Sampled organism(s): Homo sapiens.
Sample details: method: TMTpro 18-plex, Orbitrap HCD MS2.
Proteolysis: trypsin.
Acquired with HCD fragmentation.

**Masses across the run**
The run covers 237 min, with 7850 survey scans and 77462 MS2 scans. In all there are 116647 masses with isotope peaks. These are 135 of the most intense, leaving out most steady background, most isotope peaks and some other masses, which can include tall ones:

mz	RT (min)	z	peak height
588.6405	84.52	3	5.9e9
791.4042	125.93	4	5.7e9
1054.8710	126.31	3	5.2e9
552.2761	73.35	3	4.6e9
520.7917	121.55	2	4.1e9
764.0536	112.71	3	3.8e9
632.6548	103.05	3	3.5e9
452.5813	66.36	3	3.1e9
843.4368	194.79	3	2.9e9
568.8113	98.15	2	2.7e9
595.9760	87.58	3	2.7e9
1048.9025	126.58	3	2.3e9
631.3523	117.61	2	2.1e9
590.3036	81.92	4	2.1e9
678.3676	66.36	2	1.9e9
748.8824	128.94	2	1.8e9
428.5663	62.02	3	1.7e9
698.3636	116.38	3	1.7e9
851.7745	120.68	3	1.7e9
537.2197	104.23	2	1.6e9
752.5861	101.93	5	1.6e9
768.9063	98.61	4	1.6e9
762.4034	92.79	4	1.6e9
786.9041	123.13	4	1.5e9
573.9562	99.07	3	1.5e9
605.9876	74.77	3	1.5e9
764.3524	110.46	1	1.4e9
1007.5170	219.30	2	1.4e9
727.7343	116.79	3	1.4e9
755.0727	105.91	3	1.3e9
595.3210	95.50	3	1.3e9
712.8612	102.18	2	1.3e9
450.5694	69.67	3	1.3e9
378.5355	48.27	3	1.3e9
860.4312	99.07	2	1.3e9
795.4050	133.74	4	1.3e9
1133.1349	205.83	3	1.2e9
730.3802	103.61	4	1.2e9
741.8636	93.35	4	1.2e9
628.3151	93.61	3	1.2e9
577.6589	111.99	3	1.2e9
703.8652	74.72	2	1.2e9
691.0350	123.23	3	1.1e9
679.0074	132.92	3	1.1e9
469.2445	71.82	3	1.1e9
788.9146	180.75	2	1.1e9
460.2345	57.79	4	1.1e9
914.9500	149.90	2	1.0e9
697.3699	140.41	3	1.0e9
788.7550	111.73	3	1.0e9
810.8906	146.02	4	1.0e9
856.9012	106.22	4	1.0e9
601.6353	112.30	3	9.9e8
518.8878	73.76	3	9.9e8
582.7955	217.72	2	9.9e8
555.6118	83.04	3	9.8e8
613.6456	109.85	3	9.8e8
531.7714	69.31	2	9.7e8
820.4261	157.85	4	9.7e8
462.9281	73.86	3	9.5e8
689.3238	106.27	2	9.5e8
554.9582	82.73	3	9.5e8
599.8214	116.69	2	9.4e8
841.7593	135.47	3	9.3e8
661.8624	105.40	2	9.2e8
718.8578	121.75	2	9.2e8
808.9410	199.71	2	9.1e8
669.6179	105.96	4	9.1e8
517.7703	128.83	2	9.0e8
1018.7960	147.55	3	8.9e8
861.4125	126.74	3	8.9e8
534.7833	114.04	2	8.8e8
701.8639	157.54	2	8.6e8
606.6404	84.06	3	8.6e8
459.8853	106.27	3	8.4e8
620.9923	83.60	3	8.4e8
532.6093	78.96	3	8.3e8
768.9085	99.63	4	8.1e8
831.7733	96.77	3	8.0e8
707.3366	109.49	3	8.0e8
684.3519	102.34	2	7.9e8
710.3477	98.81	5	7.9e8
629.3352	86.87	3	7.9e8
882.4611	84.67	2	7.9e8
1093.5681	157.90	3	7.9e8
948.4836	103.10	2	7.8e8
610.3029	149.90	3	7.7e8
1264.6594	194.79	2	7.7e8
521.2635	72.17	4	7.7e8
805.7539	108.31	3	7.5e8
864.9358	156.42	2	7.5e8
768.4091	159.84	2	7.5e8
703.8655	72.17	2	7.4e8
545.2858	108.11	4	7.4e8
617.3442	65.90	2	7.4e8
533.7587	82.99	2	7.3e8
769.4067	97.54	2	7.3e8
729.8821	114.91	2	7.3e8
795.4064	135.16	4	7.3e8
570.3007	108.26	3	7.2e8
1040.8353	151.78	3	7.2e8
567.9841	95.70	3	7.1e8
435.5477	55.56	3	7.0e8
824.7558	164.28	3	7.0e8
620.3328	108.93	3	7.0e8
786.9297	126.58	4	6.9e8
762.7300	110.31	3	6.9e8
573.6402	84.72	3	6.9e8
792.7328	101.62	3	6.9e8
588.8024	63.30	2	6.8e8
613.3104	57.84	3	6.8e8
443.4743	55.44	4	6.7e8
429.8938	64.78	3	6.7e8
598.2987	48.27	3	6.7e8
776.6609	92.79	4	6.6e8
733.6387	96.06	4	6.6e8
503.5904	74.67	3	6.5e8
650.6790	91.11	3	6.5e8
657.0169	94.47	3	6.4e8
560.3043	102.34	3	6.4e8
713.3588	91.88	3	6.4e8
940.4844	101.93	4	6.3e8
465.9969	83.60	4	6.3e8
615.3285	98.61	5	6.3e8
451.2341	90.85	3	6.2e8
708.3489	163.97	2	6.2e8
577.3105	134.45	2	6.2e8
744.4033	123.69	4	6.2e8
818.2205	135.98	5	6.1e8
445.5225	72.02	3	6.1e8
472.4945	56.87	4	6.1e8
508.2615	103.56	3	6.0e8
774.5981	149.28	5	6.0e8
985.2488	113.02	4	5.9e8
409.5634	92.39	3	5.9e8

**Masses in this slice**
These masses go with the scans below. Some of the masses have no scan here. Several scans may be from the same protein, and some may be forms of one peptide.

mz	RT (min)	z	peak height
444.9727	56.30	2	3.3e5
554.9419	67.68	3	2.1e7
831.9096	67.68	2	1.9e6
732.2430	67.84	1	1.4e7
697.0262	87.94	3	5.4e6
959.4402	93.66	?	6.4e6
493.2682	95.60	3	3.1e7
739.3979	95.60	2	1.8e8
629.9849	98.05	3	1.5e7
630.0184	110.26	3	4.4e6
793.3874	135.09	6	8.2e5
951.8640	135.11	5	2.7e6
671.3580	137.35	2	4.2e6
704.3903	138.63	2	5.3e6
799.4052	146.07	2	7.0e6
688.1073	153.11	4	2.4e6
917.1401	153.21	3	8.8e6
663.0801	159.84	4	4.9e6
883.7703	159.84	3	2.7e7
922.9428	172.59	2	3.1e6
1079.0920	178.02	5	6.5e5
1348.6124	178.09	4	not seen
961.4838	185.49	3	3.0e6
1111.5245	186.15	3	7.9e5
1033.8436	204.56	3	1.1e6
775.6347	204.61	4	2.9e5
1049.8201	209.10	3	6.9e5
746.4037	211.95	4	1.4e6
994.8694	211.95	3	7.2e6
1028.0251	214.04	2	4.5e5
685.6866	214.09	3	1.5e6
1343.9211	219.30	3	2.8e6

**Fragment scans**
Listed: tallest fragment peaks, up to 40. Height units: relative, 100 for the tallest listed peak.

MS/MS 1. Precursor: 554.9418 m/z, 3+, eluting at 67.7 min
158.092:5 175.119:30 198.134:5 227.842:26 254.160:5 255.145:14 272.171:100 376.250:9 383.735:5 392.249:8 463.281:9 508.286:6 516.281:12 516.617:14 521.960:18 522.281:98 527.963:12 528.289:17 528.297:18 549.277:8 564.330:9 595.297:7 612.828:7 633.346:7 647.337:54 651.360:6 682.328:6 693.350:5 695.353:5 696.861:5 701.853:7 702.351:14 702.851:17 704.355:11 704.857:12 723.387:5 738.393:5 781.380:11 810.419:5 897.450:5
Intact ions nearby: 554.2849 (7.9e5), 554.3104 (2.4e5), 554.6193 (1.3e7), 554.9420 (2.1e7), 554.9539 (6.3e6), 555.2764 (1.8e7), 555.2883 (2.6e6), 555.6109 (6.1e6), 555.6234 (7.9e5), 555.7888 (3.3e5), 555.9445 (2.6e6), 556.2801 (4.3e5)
Peak assignments: 175.119 = y1, 272.171 = y2, 376.250 = b1, 463.281 = b2, 564.330 = b3, 651.360 = b4, 738.393 = b5, 612.828 = b10++, 158.092 = y1-NH3, 254.160 = y2-H2O, 255.145 = y2-NH3, 595.297 = y12-H3PO4++, 633.346 = b4-H2O, 647.337 = b11-H3PO4++, 522.281 = precursor-H3PO4+++
Peptide matches:
#1 (tmtpro)-ASTSSSGSVRS(ph)PR | secure
Source protein: Protein ELFN1 (ELFN1, P0C7U0)

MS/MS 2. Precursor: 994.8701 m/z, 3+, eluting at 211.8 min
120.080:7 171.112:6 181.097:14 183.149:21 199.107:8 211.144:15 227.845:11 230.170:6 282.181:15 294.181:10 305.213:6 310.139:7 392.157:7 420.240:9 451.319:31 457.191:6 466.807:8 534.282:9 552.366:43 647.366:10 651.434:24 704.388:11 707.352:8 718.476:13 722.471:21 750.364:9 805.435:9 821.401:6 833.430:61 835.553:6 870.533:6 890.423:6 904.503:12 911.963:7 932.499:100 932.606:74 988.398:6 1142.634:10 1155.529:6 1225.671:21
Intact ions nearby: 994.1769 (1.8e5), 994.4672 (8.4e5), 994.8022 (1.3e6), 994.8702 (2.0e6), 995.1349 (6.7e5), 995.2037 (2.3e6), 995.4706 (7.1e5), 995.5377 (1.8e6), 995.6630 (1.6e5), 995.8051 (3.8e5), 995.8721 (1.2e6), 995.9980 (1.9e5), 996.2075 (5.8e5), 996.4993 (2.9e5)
Peak assignments: 451.319 = y1, 552.366 = y2, 651.434 = y3, 722.471 = y4, 835.553 = y5, 932.606 = y6, 466.807 = y6++, 420.240 = b1, 534.282 = b2, 647.366 = b3, 704.388 = b4, 833.430 = b5, 932.499 = b6, 1142.634 = b8, 1225.671 = b9-H3PO4, 805.435 = a5, 904.503 = a6, 171.112 = internal-LG, 181.097 = internal-PT-H2O, 183.149 = internal-PL-CO, 199.107 = internal-PT, 211.144 = internal-PL, 282.181 = internal-PLA, 392.157 = internal-PLT(ph), 457.191 = internal-PTEE, 305.213 = whole tag
Peptide matches:
#1 (tmtpro)-DNLGEVPLT(ph)PTEEASLPLAVTK(tmtpro) | probable
#2 (tmtpro)-DNLGEVPLTPT(ph)EEASLPLAVTK(tmtpro) | outside chance
#3 (tmtpro)-DNLGEVPLTPTEEAS(ph)LPLAVTK(tmtpro) | outside chance
Source protein: Neurobeachin-like protein 2 (NBEAL2, Q6ZNJ1)

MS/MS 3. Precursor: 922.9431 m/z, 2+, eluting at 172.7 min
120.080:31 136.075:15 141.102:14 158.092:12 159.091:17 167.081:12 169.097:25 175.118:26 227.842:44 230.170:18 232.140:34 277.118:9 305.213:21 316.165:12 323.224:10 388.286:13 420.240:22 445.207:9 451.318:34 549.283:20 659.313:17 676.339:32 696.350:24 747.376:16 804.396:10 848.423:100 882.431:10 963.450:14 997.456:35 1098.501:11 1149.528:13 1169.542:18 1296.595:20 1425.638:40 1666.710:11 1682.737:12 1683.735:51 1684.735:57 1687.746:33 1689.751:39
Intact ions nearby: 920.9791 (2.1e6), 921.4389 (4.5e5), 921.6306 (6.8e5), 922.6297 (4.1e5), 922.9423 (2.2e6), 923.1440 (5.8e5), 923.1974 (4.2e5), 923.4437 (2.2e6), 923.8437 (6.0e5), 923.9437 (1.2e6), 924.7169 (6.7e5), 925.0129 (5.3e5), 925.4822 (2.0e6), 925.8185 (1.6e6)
Peak assignments: 175.118 = y1, 232.140 = y2, 676.339 = y6, 747.376 = y7, 848.423 = y8, 963.450 = y9, 1149.528 = y10, 1296.595 = y11, 1425.638 = y12, 420.240 = b1, 549.283 = b2, 696.350 = b3, 882.431 = b4, 997.456 = b5, 1098.501 = b6, 1169.542 = b7, 158.092 = y1-NH3, 659.313 = y6-NH3, 141.102 = internal-AP-CO, 169.097 = internal-AP, 277.118 = internal-EF, 316.165 = internal-PAF, 445.207 = internal-PAFE, 120.080 = imm(F), 159.091 = imm(W), 305.213 = whole tag
Peptide matches:
#1 (tmtpro)-DEFWDTAPAFEGR | secure
Source protein: Ubiquitin domain-containing protein 1 (UBTD1, Q9HAC8) (or a close relative)

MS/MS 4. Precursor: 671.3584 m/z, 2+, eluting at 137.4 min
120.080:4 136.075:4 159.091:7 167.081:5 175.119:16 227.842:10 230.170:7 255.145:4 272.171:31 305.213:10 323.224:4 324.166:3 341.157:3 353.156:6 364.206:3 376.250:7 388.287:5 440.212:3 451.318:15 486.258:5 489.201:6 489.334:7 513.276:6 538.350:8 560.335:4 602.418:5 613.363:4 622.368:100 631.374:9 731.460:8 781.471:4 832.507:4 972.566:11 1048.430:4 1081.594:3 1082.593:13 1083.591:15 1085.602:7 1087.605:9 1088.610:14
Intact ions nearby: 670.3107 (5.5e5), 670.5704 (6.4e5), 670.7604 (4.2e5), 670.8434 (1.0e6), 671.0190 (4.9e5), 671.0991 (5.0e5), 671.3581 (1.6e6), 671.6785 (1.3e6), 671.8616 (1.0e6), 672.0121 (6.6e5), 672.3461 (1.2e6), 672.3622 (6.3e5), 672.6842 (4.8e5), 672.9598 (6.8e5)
Peak assignments: 175.119 = y1, 272.171 = y2, 376.250 = b1, 489.334 = b2, 602.418 = b3, 731.460 = b4, 832.507 = b5, 255.145 = y2-NH3, 513.276 = y5-H3PO4, 972.566 = b7-H3PO4, 622.368 = precursor-H3PO4++, 305.213 = whole tag
Peptide matches:
#1 (tmtpro)-ALLETAS(ph)PR | secure
Source protein: Centromere protein T (CENPT, Q96BT3)

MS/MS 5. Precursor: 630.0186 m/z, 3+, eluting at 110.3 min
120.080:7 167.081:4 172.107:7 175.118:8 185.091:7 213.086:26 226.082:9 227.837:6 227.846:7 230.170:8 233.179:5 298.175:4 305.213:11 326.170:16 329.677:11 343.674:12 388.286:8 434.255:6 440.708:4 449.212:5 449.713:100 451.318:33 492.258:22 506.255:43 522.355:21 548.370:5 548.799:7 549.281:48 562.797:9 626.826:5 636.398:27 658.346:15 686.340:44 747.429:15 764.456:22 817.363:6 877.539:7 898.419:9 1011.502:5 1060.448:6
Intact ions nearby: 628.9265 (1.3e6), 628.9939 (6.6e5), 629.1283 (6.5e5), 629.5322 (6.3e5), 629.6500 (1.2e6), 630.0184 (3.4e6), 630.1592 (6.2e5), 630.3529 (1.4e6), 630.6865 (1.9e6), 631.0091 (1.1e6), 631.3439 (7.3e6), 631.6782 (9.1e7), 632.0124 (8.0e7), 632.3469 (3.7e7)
Peak assignments: 451.318 = y1, 522.355 = y2, 636.398 = y3, 764.456 = y4, 877.539 = y5, 434.255 = b1, 549.281 = b2, 686.340 = b3, 343.674 = b3++, 898.419 = b5, 449.713 = b5++, 1011.502 = b6, 506.255 = b6++, 562.797 = b7++, 626.826 = b8++, 747.429 = y4-NH3, 440.708 = b5-H2O++, 658.346 = a3, 185.091 = internal-PD-CO, 213.086 = internal-PD, 326.170 = internal-PDL, 305.213 = whole tag
Peptide matches:
#1 (tmtpro)-EDHPDLIQNAK(tmtpro) | secure
Source protein: Nucleolar transcription factor 1 (UBTF, P17480)

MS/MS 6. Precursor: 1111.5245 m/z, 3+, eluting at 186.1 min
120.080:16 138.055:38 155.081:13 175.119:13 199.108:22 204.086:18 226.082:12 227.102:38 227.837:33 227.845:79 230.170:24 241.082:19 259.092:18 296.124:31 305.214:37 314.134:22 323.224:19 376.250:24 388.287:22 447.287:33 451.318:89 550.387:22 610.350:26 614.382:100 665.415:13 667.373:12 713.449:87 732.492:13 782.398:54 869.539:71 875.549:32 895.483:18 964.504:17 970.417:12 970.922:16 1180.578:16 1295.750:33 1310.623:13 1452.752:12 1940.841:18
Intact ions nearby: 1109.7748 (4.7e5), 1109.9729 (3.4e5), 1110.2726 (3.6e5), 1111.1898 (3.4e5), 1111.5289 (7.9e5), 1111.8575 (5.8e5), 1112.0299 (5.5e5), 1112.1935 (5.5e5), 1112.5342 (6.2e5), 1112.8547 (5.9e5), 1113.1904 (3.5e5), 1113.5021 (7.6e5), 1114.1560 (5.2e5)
Peak assignments: 451.318 = y1, 614.382 = y2, 713.449 = y3, 869.539 = y5, 1295.750 = y9, 376.250 = b1, 447.287 = b2, 610.350 = b3, 667.373 = b4, 782.398 = b5, 895.483 = b6, 964.504 = b7-H3PO4, 1180.578 = b9-H3PO4, 199.108 = internal-EP-CO, 227.102 = internal-EP, 241.082 = internal-EE-H2O, 259.092 = internal-EE, 296.124 = internal-PES-H2O, 314.134 = internal-PES, 305.214 = whole tag
Peptide matches:
#1 (tmtpro)-AAYGDLS(ph)SEEEEENEPESLGVVYK(tmtpro) | favoured
#2 (tmtpro)-AAYGDLSS(ph)EEEEENEPESLGVVYK(tmtpro) | outside chance
Source protein: E3 ubiquitin-protein ligase RNF113A (RNF113A, O15541)

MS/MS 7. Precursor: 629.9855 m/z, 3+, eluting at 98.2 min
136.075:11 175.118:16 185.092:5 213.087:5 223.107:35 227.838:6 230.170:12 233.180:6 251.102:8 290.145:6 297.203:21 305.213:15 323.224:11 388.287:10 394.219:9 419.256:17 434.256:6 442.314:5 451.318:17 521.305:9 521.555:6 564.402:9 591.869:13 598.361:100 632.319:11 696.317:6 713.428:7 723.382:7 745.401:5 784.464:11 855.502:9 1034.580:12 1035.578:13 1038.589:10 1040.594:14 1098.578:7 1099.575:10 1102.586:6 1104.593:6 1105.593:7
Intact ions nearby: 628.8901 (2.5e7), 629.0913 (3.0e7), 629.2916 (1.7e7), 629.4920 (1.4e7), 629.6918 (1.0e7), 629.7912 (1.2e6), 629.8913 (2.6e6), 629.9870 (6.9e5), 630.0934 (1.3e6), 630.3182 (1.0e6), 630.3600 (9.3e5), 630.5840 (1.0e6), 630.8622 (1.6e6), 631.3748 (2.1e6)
Peak assignments: 451.318 = y1, 723.382 = b4, 305.213 = whole tag
Peptide matches:
#1 (tmtpro)-TTESHM(ox)DWEK(tmtpro) | uncertain
Source protein: Nucleolar transcription factor 1 (UBTF, P17480), if the peptide is right

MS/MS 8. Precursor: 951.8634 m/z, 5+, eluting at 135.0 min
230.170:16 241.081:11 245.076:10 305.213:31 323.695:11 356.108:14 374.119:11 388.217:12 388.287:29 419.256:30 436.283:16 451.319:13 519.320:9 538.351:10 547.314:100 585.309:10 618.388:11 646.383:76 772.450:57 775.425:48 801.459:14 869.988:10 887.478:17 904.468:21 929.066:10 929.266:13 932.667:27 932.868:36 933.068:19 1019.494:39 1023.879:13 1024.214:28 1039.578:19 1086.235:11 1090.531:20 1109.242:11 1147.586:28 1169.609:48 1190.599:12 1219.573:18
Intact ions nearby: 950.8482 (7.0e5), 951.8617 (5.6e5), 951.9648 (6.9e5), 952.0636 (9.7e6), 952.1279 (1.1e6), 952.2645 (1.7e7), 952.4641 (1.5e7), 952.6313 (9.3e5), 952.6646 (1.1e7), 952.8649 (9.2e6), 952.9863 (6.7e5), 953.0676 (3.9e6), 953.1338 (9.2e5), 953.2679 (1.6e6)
Peak assignments: 451.319 = y1, 538.351 = y2, 772.450 = y4, 419.256 = b1, 547.314 = b2, 646.383 = b3, 775.425 = b4, 904.468 = b5, 1019.494 = b6, 1090.531 = b7, 1219.573 = b8, 519.320 = a2, 618.388 = a3, 245.076 = internal-ED, 356.108 = internal-EED-H2O, 374.119 = internal-EED, 305.213 = whole tag
Peptide matches:
#1 (tmtpro)-NQVEEDAEDS(ph)GEADDEEK(tmtpro)PEIHK(tmtpro)PGQNSFSK(tmtpro) | favoured
#2 (tmtpro)-NQVEEDAEDSGEADDEEK(tmtpro)PEIHK(tmtpro)PGQNS(ph)FSK(tmtpro) | outside chance
Source protein: WD repeat and HMG-box DNA-binding protein 1 (WDHD1, O75717)

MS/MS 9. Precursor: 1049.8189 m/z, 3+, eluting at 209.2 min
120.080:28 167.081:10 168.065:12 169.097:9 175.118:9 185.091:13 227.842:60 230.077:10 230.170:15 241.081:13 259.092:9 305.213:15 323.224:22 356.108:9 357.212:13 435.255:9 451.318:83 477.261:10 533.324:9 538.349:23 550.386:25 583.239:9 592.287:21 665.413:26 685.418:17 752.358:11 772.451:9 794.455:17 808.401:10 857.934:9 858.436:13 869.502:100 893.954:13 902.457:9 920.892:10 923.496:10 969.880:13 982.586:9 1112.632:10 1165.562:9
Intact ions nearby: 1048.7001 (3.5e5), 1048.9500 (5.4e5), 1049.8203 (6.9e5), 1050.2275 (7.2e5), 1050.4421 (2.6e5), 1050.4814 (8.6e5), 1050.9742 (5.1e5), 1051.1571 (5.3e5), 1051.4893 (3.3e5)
Peak assignments: 451.318 = y1, 538.349 = y2, 685.418 = y3, 772.451 = y4, 869.502 = y5, 435.255 = y5++, 982.586 = y6, 477.261 = b2, 592.287 = b3, 167.081 = internal-PS-H2O, 185.091 = internal-PS, 230.077 = internal-ND, 120.080 = imm(F), 305.213 = whole tag
Peptide matches:
#1 (tmtpro)-GDDM(ox)S(ph)NAGDFLNDNAVEIPSFSK(tmtpro) | probable
Source protein: WD repeat and HMG-box DNA-binding protein 1 (WDHD1, O75717)

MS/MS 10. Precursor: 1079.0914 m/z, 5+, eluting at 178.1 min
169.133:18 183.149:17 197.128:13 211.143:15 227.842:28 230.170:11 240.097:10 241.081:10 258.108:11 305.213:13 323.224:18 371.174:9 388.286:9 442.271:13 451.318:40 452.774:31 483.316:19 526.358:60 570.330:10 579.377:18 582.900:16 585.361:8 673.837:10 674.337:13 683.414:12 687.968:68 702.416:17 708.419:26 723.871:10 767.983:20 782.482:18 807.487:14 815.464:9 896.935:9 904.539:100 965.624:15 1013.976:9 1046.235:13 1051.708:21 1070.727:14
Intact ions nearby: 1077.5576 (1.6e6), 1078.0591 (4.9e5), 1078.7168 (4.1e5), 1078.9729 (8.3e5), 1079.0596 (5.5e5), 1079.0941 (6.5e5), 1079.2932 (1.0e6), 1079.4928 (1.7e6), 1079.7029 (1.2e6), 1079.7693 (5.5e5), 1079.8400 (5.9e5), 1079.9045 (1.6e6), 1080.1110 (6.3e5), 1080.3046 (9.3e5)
Peak assignments: 451.318 = y1, 1051.708 = y4, 526.358 = y4++, 582.900 = y5++, 687.968 = y7++, 767.983 = y8++, 442.271 = b1, 570.330 = b2, 683.414 = b3, 782.482 = b4, 673.837 = b9++, 371.174 = internal-LC(cam)P, 305.213 = whole tag, 674.337 = b9++ 13C
Peptide matches:
#1 (tmtpro)-HQIVTM(ox)SNDVSEEES(ph)EEEEEDS(ph)DEEEVELC(cam)PILPAK(tmtpro)K(tmtpro) | outside chance
#2 (tmtpro)-HQIVTM(ox)SNDVS(ph)EEESEEEEEDS(ph)DEEEVELC(cam)PILPAK(tmtpro)K(tmtpro) | outside chance
#3 (tmtpro)-HQIVTM(ox)SNDVS(ph)EEES(ph)EEEEEDSDEEEVELC(cam)PILPAK(tmtpro)K(tmtpro) | outside chance
Source protein: Nucleoplasmin-3 (NPM3, O75607), if the peptide is right

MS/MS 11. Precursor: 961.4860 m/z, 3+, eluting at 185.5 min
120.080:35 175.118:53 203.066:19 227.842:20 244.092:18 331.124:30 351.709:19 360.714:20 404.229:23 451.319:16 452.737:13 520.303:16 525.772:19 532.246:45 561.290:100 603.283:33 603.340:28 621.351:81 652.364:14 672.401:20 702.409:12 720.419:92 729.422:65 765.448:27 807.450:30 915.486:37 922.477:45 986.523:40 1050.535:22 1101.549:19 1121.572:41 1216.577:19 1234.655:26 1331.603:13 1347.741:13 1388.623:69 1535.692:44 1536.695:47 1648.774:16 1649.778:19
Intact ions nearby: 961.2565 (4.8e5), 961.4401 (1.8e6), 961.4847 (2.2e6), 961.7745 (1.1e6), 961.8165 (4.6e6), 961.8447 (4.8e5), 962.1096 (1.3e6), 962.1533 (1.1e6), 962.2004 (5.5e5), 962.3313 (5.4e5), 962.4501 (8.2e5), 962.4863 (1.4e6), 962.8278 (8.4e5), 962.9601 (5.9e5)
Peak assignments: 175.118 = y1, 672.401 = y6, 729.422 = y7, 915.486 = y9, 986.523 = y10, 1101.549 = y11, 1216.577 = y12, 1331.603 = y13, 1388.623 = y14, 1535.692 = y15, 1648.774 = y16, 520.303 = b3, 621.351 = b4, 720.419 = b5, 807.450 = b6, 922.477 = b7, 1050.535 = b8, 1121.572 = b9, 1234.655 = b10, 1347.741 = b11, 603.340 = b4-H2O, 702.409 = b5-H2O, 203.066 = internal-SD, 244.092 = internal-DQ, 331.124 = internal-SDQ, 120.080 = imm(F), 1536.695 = y15 13C, 1649.778 = y16 13C
Peptide matches:
#1 (tmtpro)-TGGTVSDQALLFGDDDAGEGPSSLIR | secure
Source protein: ATP-dependent RNA helicase DDX24 (DDX24, Q9GZR7)

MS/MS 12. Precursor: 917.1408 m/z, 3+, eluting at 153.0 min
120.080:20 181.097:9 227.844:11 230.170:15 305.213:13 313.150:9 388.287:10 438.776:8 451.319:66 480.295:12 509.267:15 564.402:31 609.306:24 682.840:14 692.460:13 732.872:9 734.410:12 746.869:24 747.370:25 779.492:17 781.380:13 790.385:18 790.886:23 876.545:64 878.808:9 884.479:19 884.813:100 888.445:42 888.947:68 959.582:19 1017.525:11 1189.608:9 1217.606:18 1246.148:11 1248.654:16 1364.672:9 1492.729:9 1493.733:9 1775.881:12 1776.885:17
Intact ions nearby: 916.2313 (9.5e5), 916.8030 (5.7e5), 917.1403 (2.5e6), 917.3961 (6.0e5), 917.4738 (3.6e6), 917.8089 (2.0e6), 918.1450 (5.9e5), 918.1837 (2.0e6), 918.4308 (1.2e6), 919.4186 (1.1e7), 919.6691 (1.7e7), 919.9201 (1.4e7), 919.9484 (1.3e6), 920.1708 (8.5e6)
Peak assignments: 451.319 = y1, 564.402 = y2, 692.460 = y3, 779.492 = y4, 876.545 = y5, 438.776 = y5++, 734.410 = b4, 1017.525 = b7, 509.267 = b7++, 1217.606 = b9, 609.306 = b9++, 1364.672 = b10, 682.840 = b10++, 1492.729 = b11, 746.869 = b11++, 790.385 = b12++, 959.582 = y6-H3PO4, 480.295 = y6-H3PO4++, 781.380 = b12-H2O++, 1775.881 = b14-H3PO4, 888.445 = b14-H3PO4++, 1189.608 = a9, 884.479 = precursor-H3PO4+++, 313.150 = internal-PSQ, 120.080 = imm(F), 305.213 = whole tag, 747.370 = b11++ 13C, 790.886 = b12++ 13C, 888.947 = b14-H3PO4++ 13C, 1493.733 = b11 13C, 1776.885 = b14-H3PO4 13C
Peptide matches:
#1 (tmtpro)-SRGEGPEAEFQSLT(ph)PSQIK(tmtpro) | secure
Source protein: Uncharacterized protein C1orf198 (C1orf198, Q9H425)

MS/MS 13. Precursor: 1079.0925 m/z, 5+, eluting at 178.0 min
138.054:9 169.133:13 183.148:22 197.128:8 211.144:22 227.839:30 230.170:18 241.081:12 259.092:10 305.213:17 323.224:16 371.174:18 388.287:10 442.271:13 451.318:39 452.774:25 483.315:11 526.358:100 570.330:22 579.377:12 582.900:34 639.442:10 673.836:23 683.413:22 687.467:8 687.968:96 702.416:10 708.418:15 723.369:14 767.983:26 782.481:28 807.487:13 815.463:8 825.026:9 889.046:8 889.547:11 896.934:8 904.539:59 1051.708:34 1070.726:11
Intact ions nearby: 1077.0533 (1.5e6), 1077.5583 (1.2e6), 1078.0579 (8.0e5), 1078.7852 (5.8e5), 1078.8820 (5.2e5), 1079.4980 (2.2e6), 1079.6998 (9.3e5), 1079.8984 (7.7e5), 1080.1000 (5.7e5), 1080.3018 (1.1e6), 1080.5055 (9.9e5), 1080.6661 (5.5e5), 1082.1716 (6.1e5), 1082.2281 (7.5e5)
Peak assignments: 451.318 = y1, 1051.708 = y4, 526.358 = y4++, 582.900 = y5++, 639.442 = y6++, 687.968 = y7++, 767.983 = y8++, 889.046 = y10++, 442.271 = b1, 570.330 = b2, 683.413 = b3, 782.481 = b4, 673.836 = b9++, 723.369 = b10++, 183.148 = internal-PI-CO, 211.144 = internal-PI, 241.081 = internal-EE-H2O, 259.092 = internal-EE, 371.174 = internal-LC(cam)P, 305.213 = whole tag, 889.547 = y10++ 13C
Peptide matches:
#1 (tmtpro)-HQIVTM(ox)SNDVSEEES(ph)EEEEEDS(ph)DEEEVELC(cam)PILPAK(tmtpro)K(tmtpro) | uncertain
#2 (tmtpro)-HQIVTM(ox)SNDVS(ph)EEESEEEEEDS(ph)DEEEVELC(cam)PILPAK(tmtpro)K(tmtpro) | outside chance
#3 (tmtpro)-HQIVTM(ox)SNDVS(ph)EEES(ph)EEEEEDSDEEEVELC(cam)PILPAK(tmtpro)K(tmtpro) | outside chance
Source protein: Nucleoplasmin-3 (NPM3, O75607)

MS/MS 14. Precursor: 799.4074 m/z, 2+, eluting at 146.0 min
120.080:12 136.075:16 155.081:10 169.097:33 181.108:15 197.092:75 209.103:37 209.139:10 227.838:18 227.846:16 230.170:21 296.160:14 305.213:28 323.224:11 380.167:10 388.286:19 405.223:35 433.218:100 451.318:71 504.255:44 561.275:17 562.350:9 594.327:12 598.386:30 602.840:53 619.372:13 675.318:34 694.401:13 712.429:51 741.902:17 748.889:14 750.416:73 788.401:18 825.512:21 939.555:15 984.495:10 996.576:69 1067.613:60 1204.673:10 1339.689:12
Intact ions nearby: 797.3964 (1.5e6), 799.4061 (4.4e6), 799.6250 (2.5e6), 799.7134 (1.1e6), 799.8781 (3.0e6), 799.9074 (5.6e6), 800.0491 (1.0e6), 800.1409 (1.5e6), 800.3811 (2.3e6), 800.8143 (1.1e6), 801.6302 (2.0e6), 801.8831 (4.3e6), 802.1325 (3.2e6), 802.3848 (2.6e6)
Peak assignments: 451.318 = y1, 598.386 = y2, 712.429 = y3, 825.512 = y4, 939.555 = y5, 996.576 = y6, 1067.613 = y7, 1204.673 = y8, 602.840 = y8++, 594.327 = y8-NH3++, 197.092 = b2-H3PO4, 296.160 = b3-H3PO4, 433.218 = b4-H3PO4, 504.255 = b5-H3PO4, 561.275 = b6-H3PO4, 675.318 = b7-H3PO4, 788.401 = b8-H3PO4, 750.416 = precursor-H3PO4++, 181.108 = internal-HA-CO, 209.103 = internal-HA, 380.167 = internal-HAGN, 120.080 = imm(F), 305.213 = whole tag
Peptide matches:
#1 (ac)-T(ph)AVHAGNINFK(tmtpro) | secure
Source protein: Catenin alpha-1 (CTNNA1, P35221)

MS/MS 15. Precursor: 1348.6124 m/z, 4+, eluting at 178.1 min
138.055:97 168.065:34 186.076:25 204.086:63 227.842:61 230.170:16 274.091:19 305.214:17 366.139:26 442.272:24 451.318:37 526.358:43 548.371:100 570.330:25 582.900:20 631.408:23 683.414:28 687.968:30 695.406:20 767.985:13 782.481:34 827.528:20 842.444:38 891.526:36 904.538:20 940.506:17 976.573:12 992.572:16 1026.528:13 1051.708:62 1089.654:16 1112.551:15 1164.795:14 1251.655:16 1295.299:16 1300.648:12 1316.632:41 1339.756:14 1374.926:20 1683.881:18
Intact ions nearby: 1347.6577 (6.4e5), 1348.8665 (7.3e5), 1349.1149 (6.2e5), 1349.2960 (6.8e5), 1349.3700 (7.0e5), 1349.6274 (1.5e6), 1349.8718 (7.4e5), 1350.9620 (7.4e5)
Peak assignments: 451.318 = y1, 1051.708 = y4, 526.358 = y4++, 1164.795 = y5, 582.900 = y5++, 1374.926 = y7, 687.968 = y7++, 767.985 = y8++, 442.272 = b1, 570.330 = b2, 683.414 = b3, 782.481 = b4, 305.214 = whole tag
Peptide matches:
#1 (tmtpro)-HQIVTM(ox)SNDVS(ph)EEESEEEEEDS(ph)DEEEVELC(cam)PILPAK(tmtpro)K(tmtpro) | outside chance
#2 (tmtpro)-HQIVTM(ox)SNDVSEEES(ph)EEEEEDS(ph)DEEEVELC(cam)PILPAK(tmtpro)K(tmtpro) | outside chance
#3 (tmtpro)-HQIVTM(ox)SNDVS(ph)EEES(ph)EEEEEDSDEEEVELC(cam)PILPAK(tmtpro)K(tmtpro) | outside chance
#4 (tmtpro)-HQIVTM(ox)S(ph)NDVSEEESEEEEEDS(ph)DEEEVELC(cam)PILPAK(tmtpro)K(tmtpro) | outside chance
Source protein: Nucleoplasmin-3 (NPM3, O75607), if the peptide is right

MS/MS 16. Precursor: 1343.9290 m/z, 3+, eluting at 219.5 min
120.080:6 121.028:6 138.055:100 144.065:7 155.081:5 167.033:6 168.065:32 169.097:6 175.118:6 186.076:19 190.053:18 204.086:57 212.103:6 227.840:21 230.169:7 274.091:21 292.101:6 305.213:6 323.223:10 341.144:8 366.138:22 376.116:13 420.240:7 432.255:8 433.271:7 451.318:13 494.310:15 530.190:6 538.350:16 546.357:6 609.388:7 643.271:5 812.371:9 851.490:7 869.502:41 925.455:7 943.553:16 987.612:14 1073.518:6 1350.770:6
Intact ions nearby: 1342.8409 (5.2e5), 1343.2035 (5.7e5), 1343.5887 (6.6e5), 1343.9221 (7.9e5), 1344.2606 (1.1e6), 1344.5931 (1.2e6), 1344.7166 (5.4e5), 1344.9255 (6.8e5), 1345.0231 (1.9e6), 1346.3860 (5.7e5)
Against scan 9, this peptide measures about 882.33 Da heavier. Recurring here: that scan's y1, y2 and y5.
Peak assignments: 451.318 = y1, 538.350 = y2, 869.502 = y5, 420.240 = b1, 812.371 = b4, 925.455 = b5, 851.490 = y5-H2O, 120.080 = imm(F), 305.213 = whole tag
Peptide matches:
#1 (tmtpro)-DYNDLFDGDDM(ox)S(ph)NAGDFLNDNAVEIPSFSK(tmtpro) | uncertain
Source protein: WD repeat and HMG-box DNA-binding protein 1 (WDHD1, O75717), if the peptide is right

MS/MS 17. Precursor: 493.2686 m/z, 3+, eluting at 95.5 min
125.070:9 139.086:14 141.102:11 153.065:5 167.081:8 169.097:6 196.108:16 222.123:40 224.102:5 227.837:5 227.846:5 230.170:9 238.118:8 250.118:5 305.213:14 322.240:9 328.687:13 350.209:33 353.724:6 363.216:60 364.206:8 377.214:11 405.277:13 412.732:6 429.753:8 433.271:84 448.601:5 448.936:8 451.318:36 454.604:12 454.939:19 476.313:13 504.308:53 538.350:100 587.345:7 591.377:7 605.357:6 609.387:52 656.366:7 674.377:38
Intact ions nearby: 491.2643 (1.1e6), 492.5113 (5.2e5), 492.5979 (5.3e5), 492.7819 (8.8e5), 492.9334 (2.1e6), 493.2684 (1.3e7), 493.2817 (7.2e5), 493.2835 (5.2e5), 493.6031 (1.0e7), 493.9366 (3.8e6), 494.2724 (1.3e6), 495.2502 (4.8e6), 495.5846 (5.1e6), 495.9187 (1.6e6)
Peak assignments: 451.318 = y1, 538.350 = y2, 609.387 = y3, 353.724 = y4++, 433.271 = b1, 504.308 = b2, 605.357 = b3, 591.377 = y3-H2O, 587.345 = b3-H2O, 674.377 = b4-H3PO4, 405.277 = a1, 476.313 = a2, 141.102 = internal-PA-CO, 169.097 = internal-PA, 305.213 = whole tag
Peptide matches:
#1 (tmtpro)-QATS(ph)PASK(tmtpro) | secure
Source protein: Nucleolar transcription factor 1 (UBTF, P17480)

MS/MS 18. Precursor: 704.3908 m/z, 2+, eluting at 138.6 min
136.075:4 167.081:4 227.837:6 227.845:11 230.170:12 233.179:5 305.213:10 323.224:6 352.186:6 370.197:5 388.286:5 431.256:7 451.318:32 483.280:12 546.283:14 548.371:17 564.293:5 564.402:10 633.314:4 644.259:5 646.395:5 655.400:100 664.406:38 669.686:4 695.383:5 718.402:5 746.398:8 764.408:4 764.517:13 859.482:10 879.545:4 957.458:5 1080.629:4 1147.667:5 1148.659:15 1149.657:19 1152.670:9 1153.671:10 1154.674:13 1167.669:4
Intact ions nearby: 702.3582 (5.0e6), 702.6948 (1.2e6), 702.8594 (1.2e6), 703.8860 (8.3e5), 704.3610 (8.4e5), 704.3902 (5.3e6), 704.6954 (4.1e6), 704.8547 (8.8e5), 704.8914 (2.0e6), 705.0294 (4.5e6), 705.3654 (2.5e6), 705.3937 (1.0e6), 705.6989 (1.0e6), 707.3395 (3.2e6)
Peak assignments: 451.318 = y1, 564.402 = y2, 764.517 = y4, 879.545 = y5, 644.259 = b3, 957.458 = b6, 431.256 = b2-H3PO4, 546.283 = b3-H3PO4, 633.314 = b4-H3PO4, 746.398 = b5-H3PO4, 859.482 = b6-H3PO4, 655.400 = precursor-H3PO4++, 695.383 = precursor-H2O++, 305.213 = whole tag
Peptide matches:
#1 (tmtpro)-GS(ph)DSLIK(tmtpro) | secure
Source protein: Prohibitin-2 (PHB2, Q99623) (or a close relative)

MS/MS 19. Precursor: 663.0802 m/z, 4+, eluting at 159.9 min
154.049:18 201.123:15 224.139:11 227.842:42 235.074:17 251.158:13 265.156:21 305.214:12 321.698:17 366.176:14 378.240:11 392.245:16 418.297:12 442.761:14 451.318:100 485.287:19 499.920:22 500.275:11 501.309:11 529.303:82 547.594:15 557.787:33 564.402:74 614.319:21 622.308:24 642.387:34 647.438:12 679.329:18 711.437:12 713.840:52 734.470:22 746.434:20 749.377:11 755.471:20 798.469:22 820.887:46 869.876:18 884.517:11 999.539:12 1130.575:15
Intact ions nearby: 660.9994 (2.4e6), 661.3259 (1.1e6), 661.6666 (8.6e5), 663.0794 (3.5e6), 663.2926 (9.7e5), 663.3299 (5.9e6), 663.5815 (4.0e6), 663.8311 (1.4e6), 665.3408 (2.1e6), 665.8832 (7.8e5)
Peak assignments: 451.318 = y1, 564.402 = y2, 711.437 = y3, 798.469 = y4, 392.245 = b1, 529.303 = b2, 265.156 = b2++, 642.387 = b3, 321.698 = b3++, 755.471 = b4, 378.240 = b4++, 884.517 = b5, 442.761 = b5++, 999.539 = b6, 500.275 = b6++, 557.787 = b7++, 622.308 = b8++, 679.329 = b9++, 869.876 = b12++, 647.438 = y3-CH4SO, 734.470 = y4-CH4SO, 713.840 = b10-H3PO4++, 820.887 = b12-H3PO4++, 501.309 = a2, 201.123 = internal-IS, 235.074 = internal-SM(ox), 305.214 = whole tag
Peptide matches:
#1 (tmtpro)-SHILEDDENS(ph)VDISM(ox)LK(tmtpro) | secure
Source protein: WD repeat and HMG-box DNA-binding protein 1 (WDHD1, O75717)

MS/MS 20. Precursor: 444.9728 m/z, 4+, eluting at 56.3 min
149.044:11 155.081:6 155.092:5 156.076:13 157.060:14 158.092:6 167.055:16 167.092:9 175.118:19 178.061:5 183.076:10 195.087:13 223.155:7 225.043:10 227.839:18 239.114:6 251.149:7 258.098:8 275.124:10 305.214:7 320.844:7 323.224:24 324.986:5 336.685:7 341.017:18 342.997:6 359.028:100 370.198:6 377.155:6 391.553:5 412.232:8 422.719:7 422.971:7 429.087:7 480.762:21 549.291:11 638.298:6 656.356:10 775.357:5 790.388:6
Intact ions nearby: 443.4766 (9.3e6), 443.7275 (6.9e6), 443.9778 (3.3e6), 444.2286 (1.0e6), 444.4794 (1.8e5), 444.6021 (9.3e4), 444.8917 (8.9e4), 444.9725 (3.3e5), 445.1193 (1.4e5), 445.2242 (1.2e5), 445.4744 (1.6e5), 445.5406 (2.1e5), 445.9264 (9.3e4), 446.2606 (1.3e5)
Peak assignments: none made
Peptide matches: unassigned

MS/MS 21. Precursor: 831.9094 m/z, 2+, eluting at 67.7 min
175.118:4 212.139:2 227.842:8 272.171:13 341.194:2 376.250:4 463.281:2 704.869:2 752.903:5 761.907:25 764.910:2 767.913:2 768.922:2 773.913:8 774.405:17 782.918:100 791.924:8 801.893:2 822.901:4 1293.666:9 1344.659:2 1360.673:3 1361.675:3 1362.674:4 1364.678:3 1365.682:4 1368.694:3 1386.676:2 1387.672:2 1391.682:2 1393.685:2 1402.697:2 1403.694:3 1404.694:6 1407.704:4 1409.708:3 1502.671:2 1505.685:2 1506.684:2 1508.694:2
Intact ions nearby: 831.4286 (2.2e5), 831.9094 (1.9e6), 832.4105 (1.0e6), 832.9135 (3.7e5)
Same neutral mass as scan 1, at another charge and at about the same time. The peaks in common include that scan's b1, b2, y1 and y2.
Peak assignments: 175.118 = y1, 272.171 = y2, 376.250 = b1, 463.281 = b2, 341.194 = y3-H3PO4, 1293.666 = b11-H3PO4, 782.918 = precursor-H3PO4++, 822.901 = precursor-H2O++
Peptide matches:
#1 (tmtpro)-ASTSSSGSVRS(ph)PR | favoured
Source protein: Protein ELFN1 (ELFN1, P0C7U0), if the peptide is right

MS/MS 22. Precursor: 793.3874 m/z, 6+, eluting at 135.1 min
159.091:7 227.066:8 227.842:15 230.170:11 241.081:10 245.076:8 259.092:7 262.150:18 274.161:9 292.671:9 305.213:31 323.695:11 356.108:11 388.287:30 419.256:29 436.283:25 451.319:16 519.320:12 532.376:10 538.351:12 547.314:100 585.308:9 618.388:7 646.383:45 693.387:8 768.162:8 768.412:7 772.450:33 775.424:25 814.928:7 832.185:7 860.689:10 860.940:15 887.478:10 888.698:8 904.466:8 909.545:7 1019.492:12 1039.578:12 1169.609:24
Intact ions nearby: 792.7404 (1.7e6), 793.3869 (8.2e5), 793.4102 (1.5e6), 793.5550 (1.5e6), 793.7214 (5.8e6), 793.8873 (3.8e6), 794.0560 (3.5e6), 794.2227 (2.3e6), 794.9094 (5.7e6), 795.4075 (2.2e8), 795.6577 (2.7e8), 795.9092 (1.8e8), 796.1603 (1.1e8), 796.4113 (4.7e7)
Peak assignments: 451.319 = y1, 538.351 = y2, 772.450 = y4, 419.256 = b1, 547.314 = b2, 646.383 = b3, 775.424 = b4, 904.466 = b5, 1019.492 = b6, 519.320 = a2, 618.388 = a3, 227.066 = internal-ED-H2O, 241.081 = internal-EE-H2O, 245.076 = internal-ED, 259.092 = internal-EE, 909.545 = internal-PEIHK(tmtpro), 305.213 = whole tag
Peptide matches:
#1 (tmtpro)-NQVEEDAEDS(ph)GEADDEEK(tmtpro)PEIHK(tmtpro)PGQNSFSK(tmtpro) | favoured
#2 (tmtpro)-NQVEEDAEDSGEADDEEK(tmtpro)PEIHK(tmtpro)PGQNS(ph)FSK(tmtpro) | outside chance
Source protein: WD repeat and HMG-box DNA-binding protein 1 (WDHD1, O75717)

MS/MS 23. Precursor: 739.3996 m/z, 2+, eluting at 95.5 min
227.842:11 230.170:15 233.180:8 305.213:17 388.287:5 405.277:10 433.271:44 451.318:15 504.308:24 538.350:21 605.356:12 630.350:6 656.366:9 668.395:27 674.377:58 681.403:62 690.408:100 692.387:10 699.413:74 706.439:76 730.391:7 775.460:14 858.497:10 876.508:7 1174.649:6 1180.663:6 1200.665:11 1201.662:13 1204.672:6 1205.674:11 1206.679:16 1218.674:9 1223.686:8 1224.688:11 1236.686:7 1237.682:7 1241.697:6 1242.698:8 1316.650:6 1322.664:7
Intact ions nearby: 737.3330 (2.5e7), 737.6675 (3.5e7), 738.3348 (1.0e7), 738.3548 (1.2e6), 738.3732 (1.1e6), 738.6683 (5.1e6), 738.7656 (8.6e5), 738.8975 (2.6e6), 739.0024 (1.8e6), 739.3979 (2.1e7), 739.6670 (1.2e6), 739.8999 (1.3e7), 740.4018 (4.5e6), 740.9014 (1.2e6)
Same neutral mass as scan 17, in a different charge state and at about the same time. Shared peaks include scan 17's b1, b2, b3, y1 and y2.
Peak assignments: 451.318 = y1, 538.350 = y2, 706.439 = y4, 433.271 = b1, 504.308 = b2, 605.356 = b3, 775.460 = y5-H3PO4, 876.508 = y6-H3PO4, 674.377 = b4-H3PO4, 405.277 = a1, 690.408 = precursor-H3PO4++, 730.391 = precursor-H2O++, 305.213 = whole tag
Peptide matches:
#1 (tmtpro)-QATS(ph)PASK(tmtpro) | secure
Source protein: Nucleolar transcription factor 1 (UBTF, P17480)

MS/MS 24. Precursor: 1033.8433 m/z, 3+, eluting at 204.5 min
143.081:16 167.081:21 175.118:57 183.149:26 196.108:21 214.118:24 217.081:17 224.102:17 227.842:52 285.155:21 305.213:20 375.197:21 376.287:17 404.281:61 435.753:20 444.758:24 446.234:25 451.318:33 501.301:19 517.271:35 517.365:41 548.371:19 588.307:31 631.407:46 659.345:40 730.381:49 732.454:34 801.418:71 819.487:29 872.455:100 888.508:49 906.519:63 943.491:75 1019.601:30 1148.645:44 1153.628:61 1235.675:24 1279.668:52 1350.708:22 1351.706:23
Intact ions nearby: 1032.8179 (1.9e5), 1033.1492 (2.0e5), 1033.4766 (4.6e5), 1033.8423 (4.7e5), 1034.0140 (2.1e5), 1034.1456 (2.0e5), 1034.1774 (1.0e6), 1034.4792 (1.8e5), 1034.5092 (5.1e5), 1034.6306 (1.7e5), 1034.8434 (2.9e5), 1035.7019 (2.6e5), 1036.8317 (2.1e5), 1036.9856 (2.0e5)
Peak assignments: 175.118 = y1, 375.197 = y3, 446.234 = y4, 517.271 = y5, 588.307 = y6, 659.345 = y7, 730.381 = y8, 801.418 = y9, 872.455 = y10, 943.491 = y11, 1153.628 = y13, 404.281 = b1, 517.365 = b2, 631.407 = b3, 732.454 = b4, 819.487 = b5, 906.519 = b6, 1019.601 = b7, 1148.645 = b8, 1235.675 = b9, 1279.668 = y15-H3PO4, 1350.708 = y16-H3PO4, 888.508 = b6-H2O, 376.287 = a1, 143.081 = internal-AA, 214.118 = internal-AAA, 217.081 = internal-ES, 285.155 = internal-AAAA, 305.213 = whole tag, 1351.706 = y16-H3PO4 13C
Peptide matches:
#1 (tmtpro)-VLNTSSLESATDEAGS(ph)PLAAAAAAAAAER | secure
Source protein: Neurobeachin-like protein 2 (NBEAL2, Q6ZNJ1)

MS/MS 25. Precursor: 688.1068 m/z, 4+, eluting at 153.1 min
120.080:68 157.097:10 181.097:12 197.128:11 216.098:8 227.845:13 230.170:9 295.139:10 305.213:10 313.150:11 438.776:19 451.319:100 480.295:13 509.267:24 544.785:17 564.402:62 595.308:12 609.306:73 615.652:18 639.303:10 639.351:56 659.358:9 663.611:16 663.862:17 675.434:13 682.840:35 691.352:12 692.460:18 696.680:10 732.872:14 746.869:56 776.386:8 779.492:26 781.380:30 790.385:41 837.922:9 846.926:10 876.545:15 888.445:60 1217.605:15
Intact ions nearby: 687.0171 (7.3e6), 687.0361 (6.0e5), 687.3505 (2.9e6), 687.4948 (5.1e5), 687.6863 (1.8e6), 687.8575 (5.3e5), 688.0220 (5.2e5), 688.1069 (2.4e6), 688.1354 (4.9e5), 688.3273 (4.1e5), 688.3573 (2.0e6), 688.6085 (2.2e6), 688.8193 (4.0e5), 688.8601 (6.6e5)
The same neutral mass as scan 12, at another charge and at about the same time. The peaks in common include that scan's b11++, b12++, y1, y2, y3, y4, y5 and y5++.
Peak assignments: 451.319 = y1, 564.402 = y2, 692.460 = y3, 779.492 = y4, 876.545 = y5, 438.776 = y5++, 509.267 = b7++, 544.785 = b8++, 1217.605 = b9, 609.306 = b9++, 682.840 = b10++, 746.869 = b11++, 790.385 = b12++, 846.926 = b13++, 675.434 = y3-NH3, 480.295 = y6-H3PO4++, 781.380 = b12-H2O++, 837.922 = b13-H2O++, 888.445 = b14-H3PO4++, 663.611 = precursor-H3PO4++++, 216.098 = internal-QS, 295.139 = internal-PSQ-H2O, 313.150 = internal-PSQ, 120.080 = imm(F), 305.213 = whole tag, 663.862 = precursor-H3PO4++++ 13C
Peptide matches:
#1 (tmtpro)-SRGEGPEAEFQSLT(ph)PSQIK(tmtpro) | probable
Source protein: Uncharacterized protein C1orf198 (C1orf198, Q9H425)

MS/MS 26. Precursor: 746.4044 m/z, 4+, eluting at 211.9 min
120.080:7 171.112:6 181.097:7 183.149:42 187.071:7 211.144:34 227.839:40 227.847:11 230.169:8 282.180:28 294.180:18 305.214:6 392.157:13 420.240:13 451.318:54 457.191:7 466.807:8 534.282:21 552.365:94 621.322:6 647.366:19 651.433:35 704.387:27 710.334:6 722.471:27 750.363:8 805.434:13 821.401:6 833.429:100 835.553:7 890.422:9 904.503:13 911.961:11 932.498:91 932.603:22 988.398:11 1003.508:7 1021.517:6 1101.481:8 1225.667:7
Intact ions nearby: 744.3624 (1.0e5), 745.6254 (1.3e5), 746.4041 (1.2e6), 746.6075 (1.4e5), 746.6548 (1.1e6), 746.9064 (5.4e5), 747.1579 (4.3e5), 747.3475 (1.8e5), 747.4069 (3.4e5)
The same neutral mass as scan 2, in a different charge state and at about the same time. Shared peaks include scan 2's b6, y1, y2, y3, y4, y5, y6 and y6++.
Peak assignments: 451.318 = y1, 552.365 = y2, 651.433 = y3, 722.471 = y4, 835.553 = y5, 932.603 = y6, 466.807 = y6++, 420.240 = b1, 534.282 = b2, 647.366 = b3, 704.387 = b4, 833.429 = b5, 932.498 = b6, 1225.667 = b9-H3PO4, 805.434 = a5, 904.503 = a6, 171.112 = internal-LG, 183.149 = internal-PL-CO, 187.071 = internal-GE, 211.144 = internal-PL, 282.180 = internal-PLA, 392.157 = internal-PLT(ph), 457.191 = internal-PTEE, 305.214 = whole tag
Peptide matches:
#1 (tmtpro)-DNLGEVPLT(ph)PTEEASLPLAVTK(tmtpro) | favoured
#2 (tmtpro)-DNLGEVPLTPT(ph)EEASLPLAVTK(tmtpro) | outside chance
#3 (tmtpro)-DNLGEVPLTPTEEAS(ph)LPLAVTK(tmtpro) | outside chance
Source protein: Neurobeachin-like protein 2 (NBEAL2, Q6ZNJ1)

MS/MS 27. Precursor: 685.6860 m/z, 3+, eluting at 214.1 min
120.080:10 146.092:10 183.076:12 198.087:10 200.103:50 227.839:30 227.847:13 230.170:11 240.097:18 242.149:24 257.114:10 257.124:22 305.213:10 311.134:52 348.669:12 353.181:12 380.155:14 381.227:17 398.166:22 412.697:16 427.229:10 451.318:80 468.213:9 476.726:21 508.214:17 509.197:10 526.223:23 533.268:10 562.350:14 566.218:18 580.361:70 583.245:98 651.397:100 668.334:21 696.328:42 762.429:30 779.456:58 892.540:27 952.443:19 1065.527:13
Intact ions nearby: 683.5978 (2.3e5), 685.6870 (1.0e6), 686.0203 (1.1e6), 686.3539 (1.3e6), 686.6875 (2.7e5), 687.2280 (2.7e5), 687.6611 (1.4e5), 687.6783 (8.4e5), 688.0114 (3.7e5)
Peak assignments: 451.318 = y1, 580.361 = y2, 651.397 = y3, 779.456 = y4, 892.540 = y5, 562.350 = y2-H2O, 762.429 = y4-NH3, 381.227 = y4-H2O++, 183.076 = b2-H3PO4, 311.134 = b3-H3PO4, 398.166 = b4-H3PO4, 526.223 = b5-H3PO4, 583.245 = b6-H3PO4, 696.328 = b7-H3PO4, 952.443 = b9-H3PO4, 1065.527 = b10-H3PO4, 200.103 = internal-QA, 242.149 = internal-IQ, 257.124 = internal-QQ, 427.229 = internal-QGIQ, 305.213 = whole tag
Peptide matches:
#1 (ac)-AS(ph)QSQGIQQLLQAEK(tmtpro) | probable
#2 (ac)-ASQS(ph)QGIQQLLQAEK(tmtpro) | outside chance
Source protein: V-type proton ATPase subunit G 1 (ATP6V1G1, O75348) (or a close relative)

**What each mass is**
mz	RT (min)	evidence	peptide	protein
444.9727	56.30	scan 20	unlabelled	-
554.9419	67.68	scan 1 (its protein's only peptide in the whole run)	(tmtpro)-ASTSSSGSVRS(ph)PR	ELFN1 (rests on one peptide)
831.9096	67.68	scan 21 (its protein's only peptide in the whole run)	(tmtpro)-ASTSSSGSVRS(ph)PR (uncertain)	ELFN1, if the peptide is right (rests on one peptide)
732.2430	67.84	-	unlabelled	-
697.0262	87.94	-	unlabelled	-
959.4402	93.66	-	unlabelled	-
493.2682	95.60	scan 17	(tmtpro)-QATS(ph)PASK(tmtpro)	UBTF
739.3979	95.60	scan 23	(tmtpro)-QATS(ph)PASK(tmtpro)	UBTF
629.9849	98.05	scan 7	(tmtpro)-TTESHM(ox)DWEK(tmtpro) (uncertain)	UBTF, if the peptide is right
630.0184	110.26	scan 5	(tmtpro)-EDHPDLIQNAK(tmtpro)	UBTF
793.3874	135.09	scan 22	(tmtpro)-NQVEEDAEDS(ph)GEADDEEK(tmtpro)PEIHK(tmtpro)PGQNSFSK(tmtpro) (site uncertain)	WDHD1
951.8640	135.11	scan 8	(tmtpro)-NQVEEDAEDS(ph)GEADDEEK(tmtpro)PEIHK(tmtpro)PGQNSFSK(tmtpro) (site uncertain)	WDHD1
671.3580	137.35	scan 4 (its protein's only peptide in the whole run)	(tmtpro)-ALLETAS(ph)PR	CENPT (rests on one peptide)
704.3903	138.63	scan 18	(tmtpro)-GS(ph)DSLIK(tmtpro)	PHB2 (or a close relative)
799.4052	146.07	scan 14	(ac)-T(ph)AVHAGNINFK(tmtpro)	CTNNA1
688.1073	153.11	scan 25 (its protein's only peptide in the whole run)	(tmtpro)-SRGEGPEAEFQSLT(ph)PSQIK(tmtpro)	C1orf198 (rests on one peptide)
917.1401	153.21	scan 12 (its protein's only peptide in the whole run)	(tmtpro)-SRGEGPEAEFQSLT(ph)PSQIK(tmtpro)	C1orf198 (rests on one peptide)
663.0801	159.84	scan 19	(tmtpro)-SHILEDDENS(ph)VDISM(ox)LK(tmtpro)	WDHD1
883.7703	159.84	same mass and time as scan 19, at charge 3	(tmtpro)-SHILEDDENS(ph)VDISM(ox)LK(tmtpro)	WDHD1
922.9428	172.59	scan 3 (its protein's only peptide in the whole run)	(tmtpro)-DEFWDTAPAFEGR	UBTD1 (or a close relative) (rests on one peptide)
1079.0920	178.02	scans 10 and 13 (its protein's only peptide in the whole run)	(tmtpro)-HQIVTM(ox)SNDVSEEES(ph)EEEEEDS(ph)DEEEVELC(cam)PILPAK(tmtpro)K(tmtpro) (site uncertain)	NPM3 (rests on one peptide)
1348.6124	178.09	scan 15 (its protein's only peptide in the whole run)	(tmtpro)-HQIVTM(ox)SNDVS(ph)EEESEEEEEDS(ph)DEEEVELC(cam)PILPAK(tmtpro)K(tmtpro) (only a guess)	NPM3, if the peptide is right (rests on one peptide)
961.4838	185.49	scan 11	(tmtpro)-TGGTVSDQALLFGDDDAGEGPSSLIR	DDX24
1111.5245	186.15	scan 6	(tmtpro)-AAYGDLS(ph)SEEEEENEPESLGVVYK(tmtpro) (site uncertain)	RNF113A
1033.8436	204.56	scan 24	(tmtpro)-VLNTSSLESATDEAGS(ph)PLAAAAAAAAAER	NBEAL2
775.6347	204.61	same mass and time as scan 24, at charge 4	(tmtpro)-VLNTSSLESATDEAGS(ph)PLAAAAAAAAAER	NBEAL2
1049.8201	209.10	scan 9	(tmtpro)-GDDM(ox)S(ph)NAGDFLNDNAVEIPSFSK(tmtpro)	WDHD1
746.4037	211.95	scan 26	(tmtpro)-DNLGEVPLT(ph)PTEEASLPLAVTK(tmtpro) (site uncertain)	NBEAL2
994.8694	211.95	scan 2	(tmtpro)-DNLGEVPLT(ph)PTEEASLPLAVTK(tmtpro) (site uncertain)	NBEAL2
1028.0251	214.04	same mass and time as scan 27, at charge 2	(ac)-AS(ph)QSQGIQQLLQAEK(tmtpro) (site uncertain)	ATP6V1G1 (or a close relative)
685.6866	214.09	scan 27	(ac)-AS(ph)QSQGIQQLLQAEK(tmtpro) (site uncertain)	ATP6V1G1 (or a close relative)
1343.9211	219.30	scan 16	(tmtpro)-DYNDLFDGDDM(ox)S(ph)NAGDFLNDNAVEIPSFSK(tmtpro) (uncertain)	WDHD1, if the peptide is right

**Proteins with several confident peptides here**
- Scans 2, 24 and 26: 2 peptides of Neurobeachin-like protein 2 (NBEAL2, Q6ZNJ1). These scans cover residues 1632-1660 and 1859-1880 of its 2754 residues.
- Scans 5, 17 and 23: 2 peptides of Nucleolar transcription factor 1 (UBTF, P17480). These scans cover residues 181-191 and 386-393 of its 764 residues. Scan 7 may belong here too.
- Scans 8, 9, 19 and 22: 3 peptides of WD repeat and HMG-box DNA-binding protein 1 (WDHD1, O75717). These scans cover residues 329-351, 374-390 and 859-889 of its 1129 residues. Scan 16 may belong here too.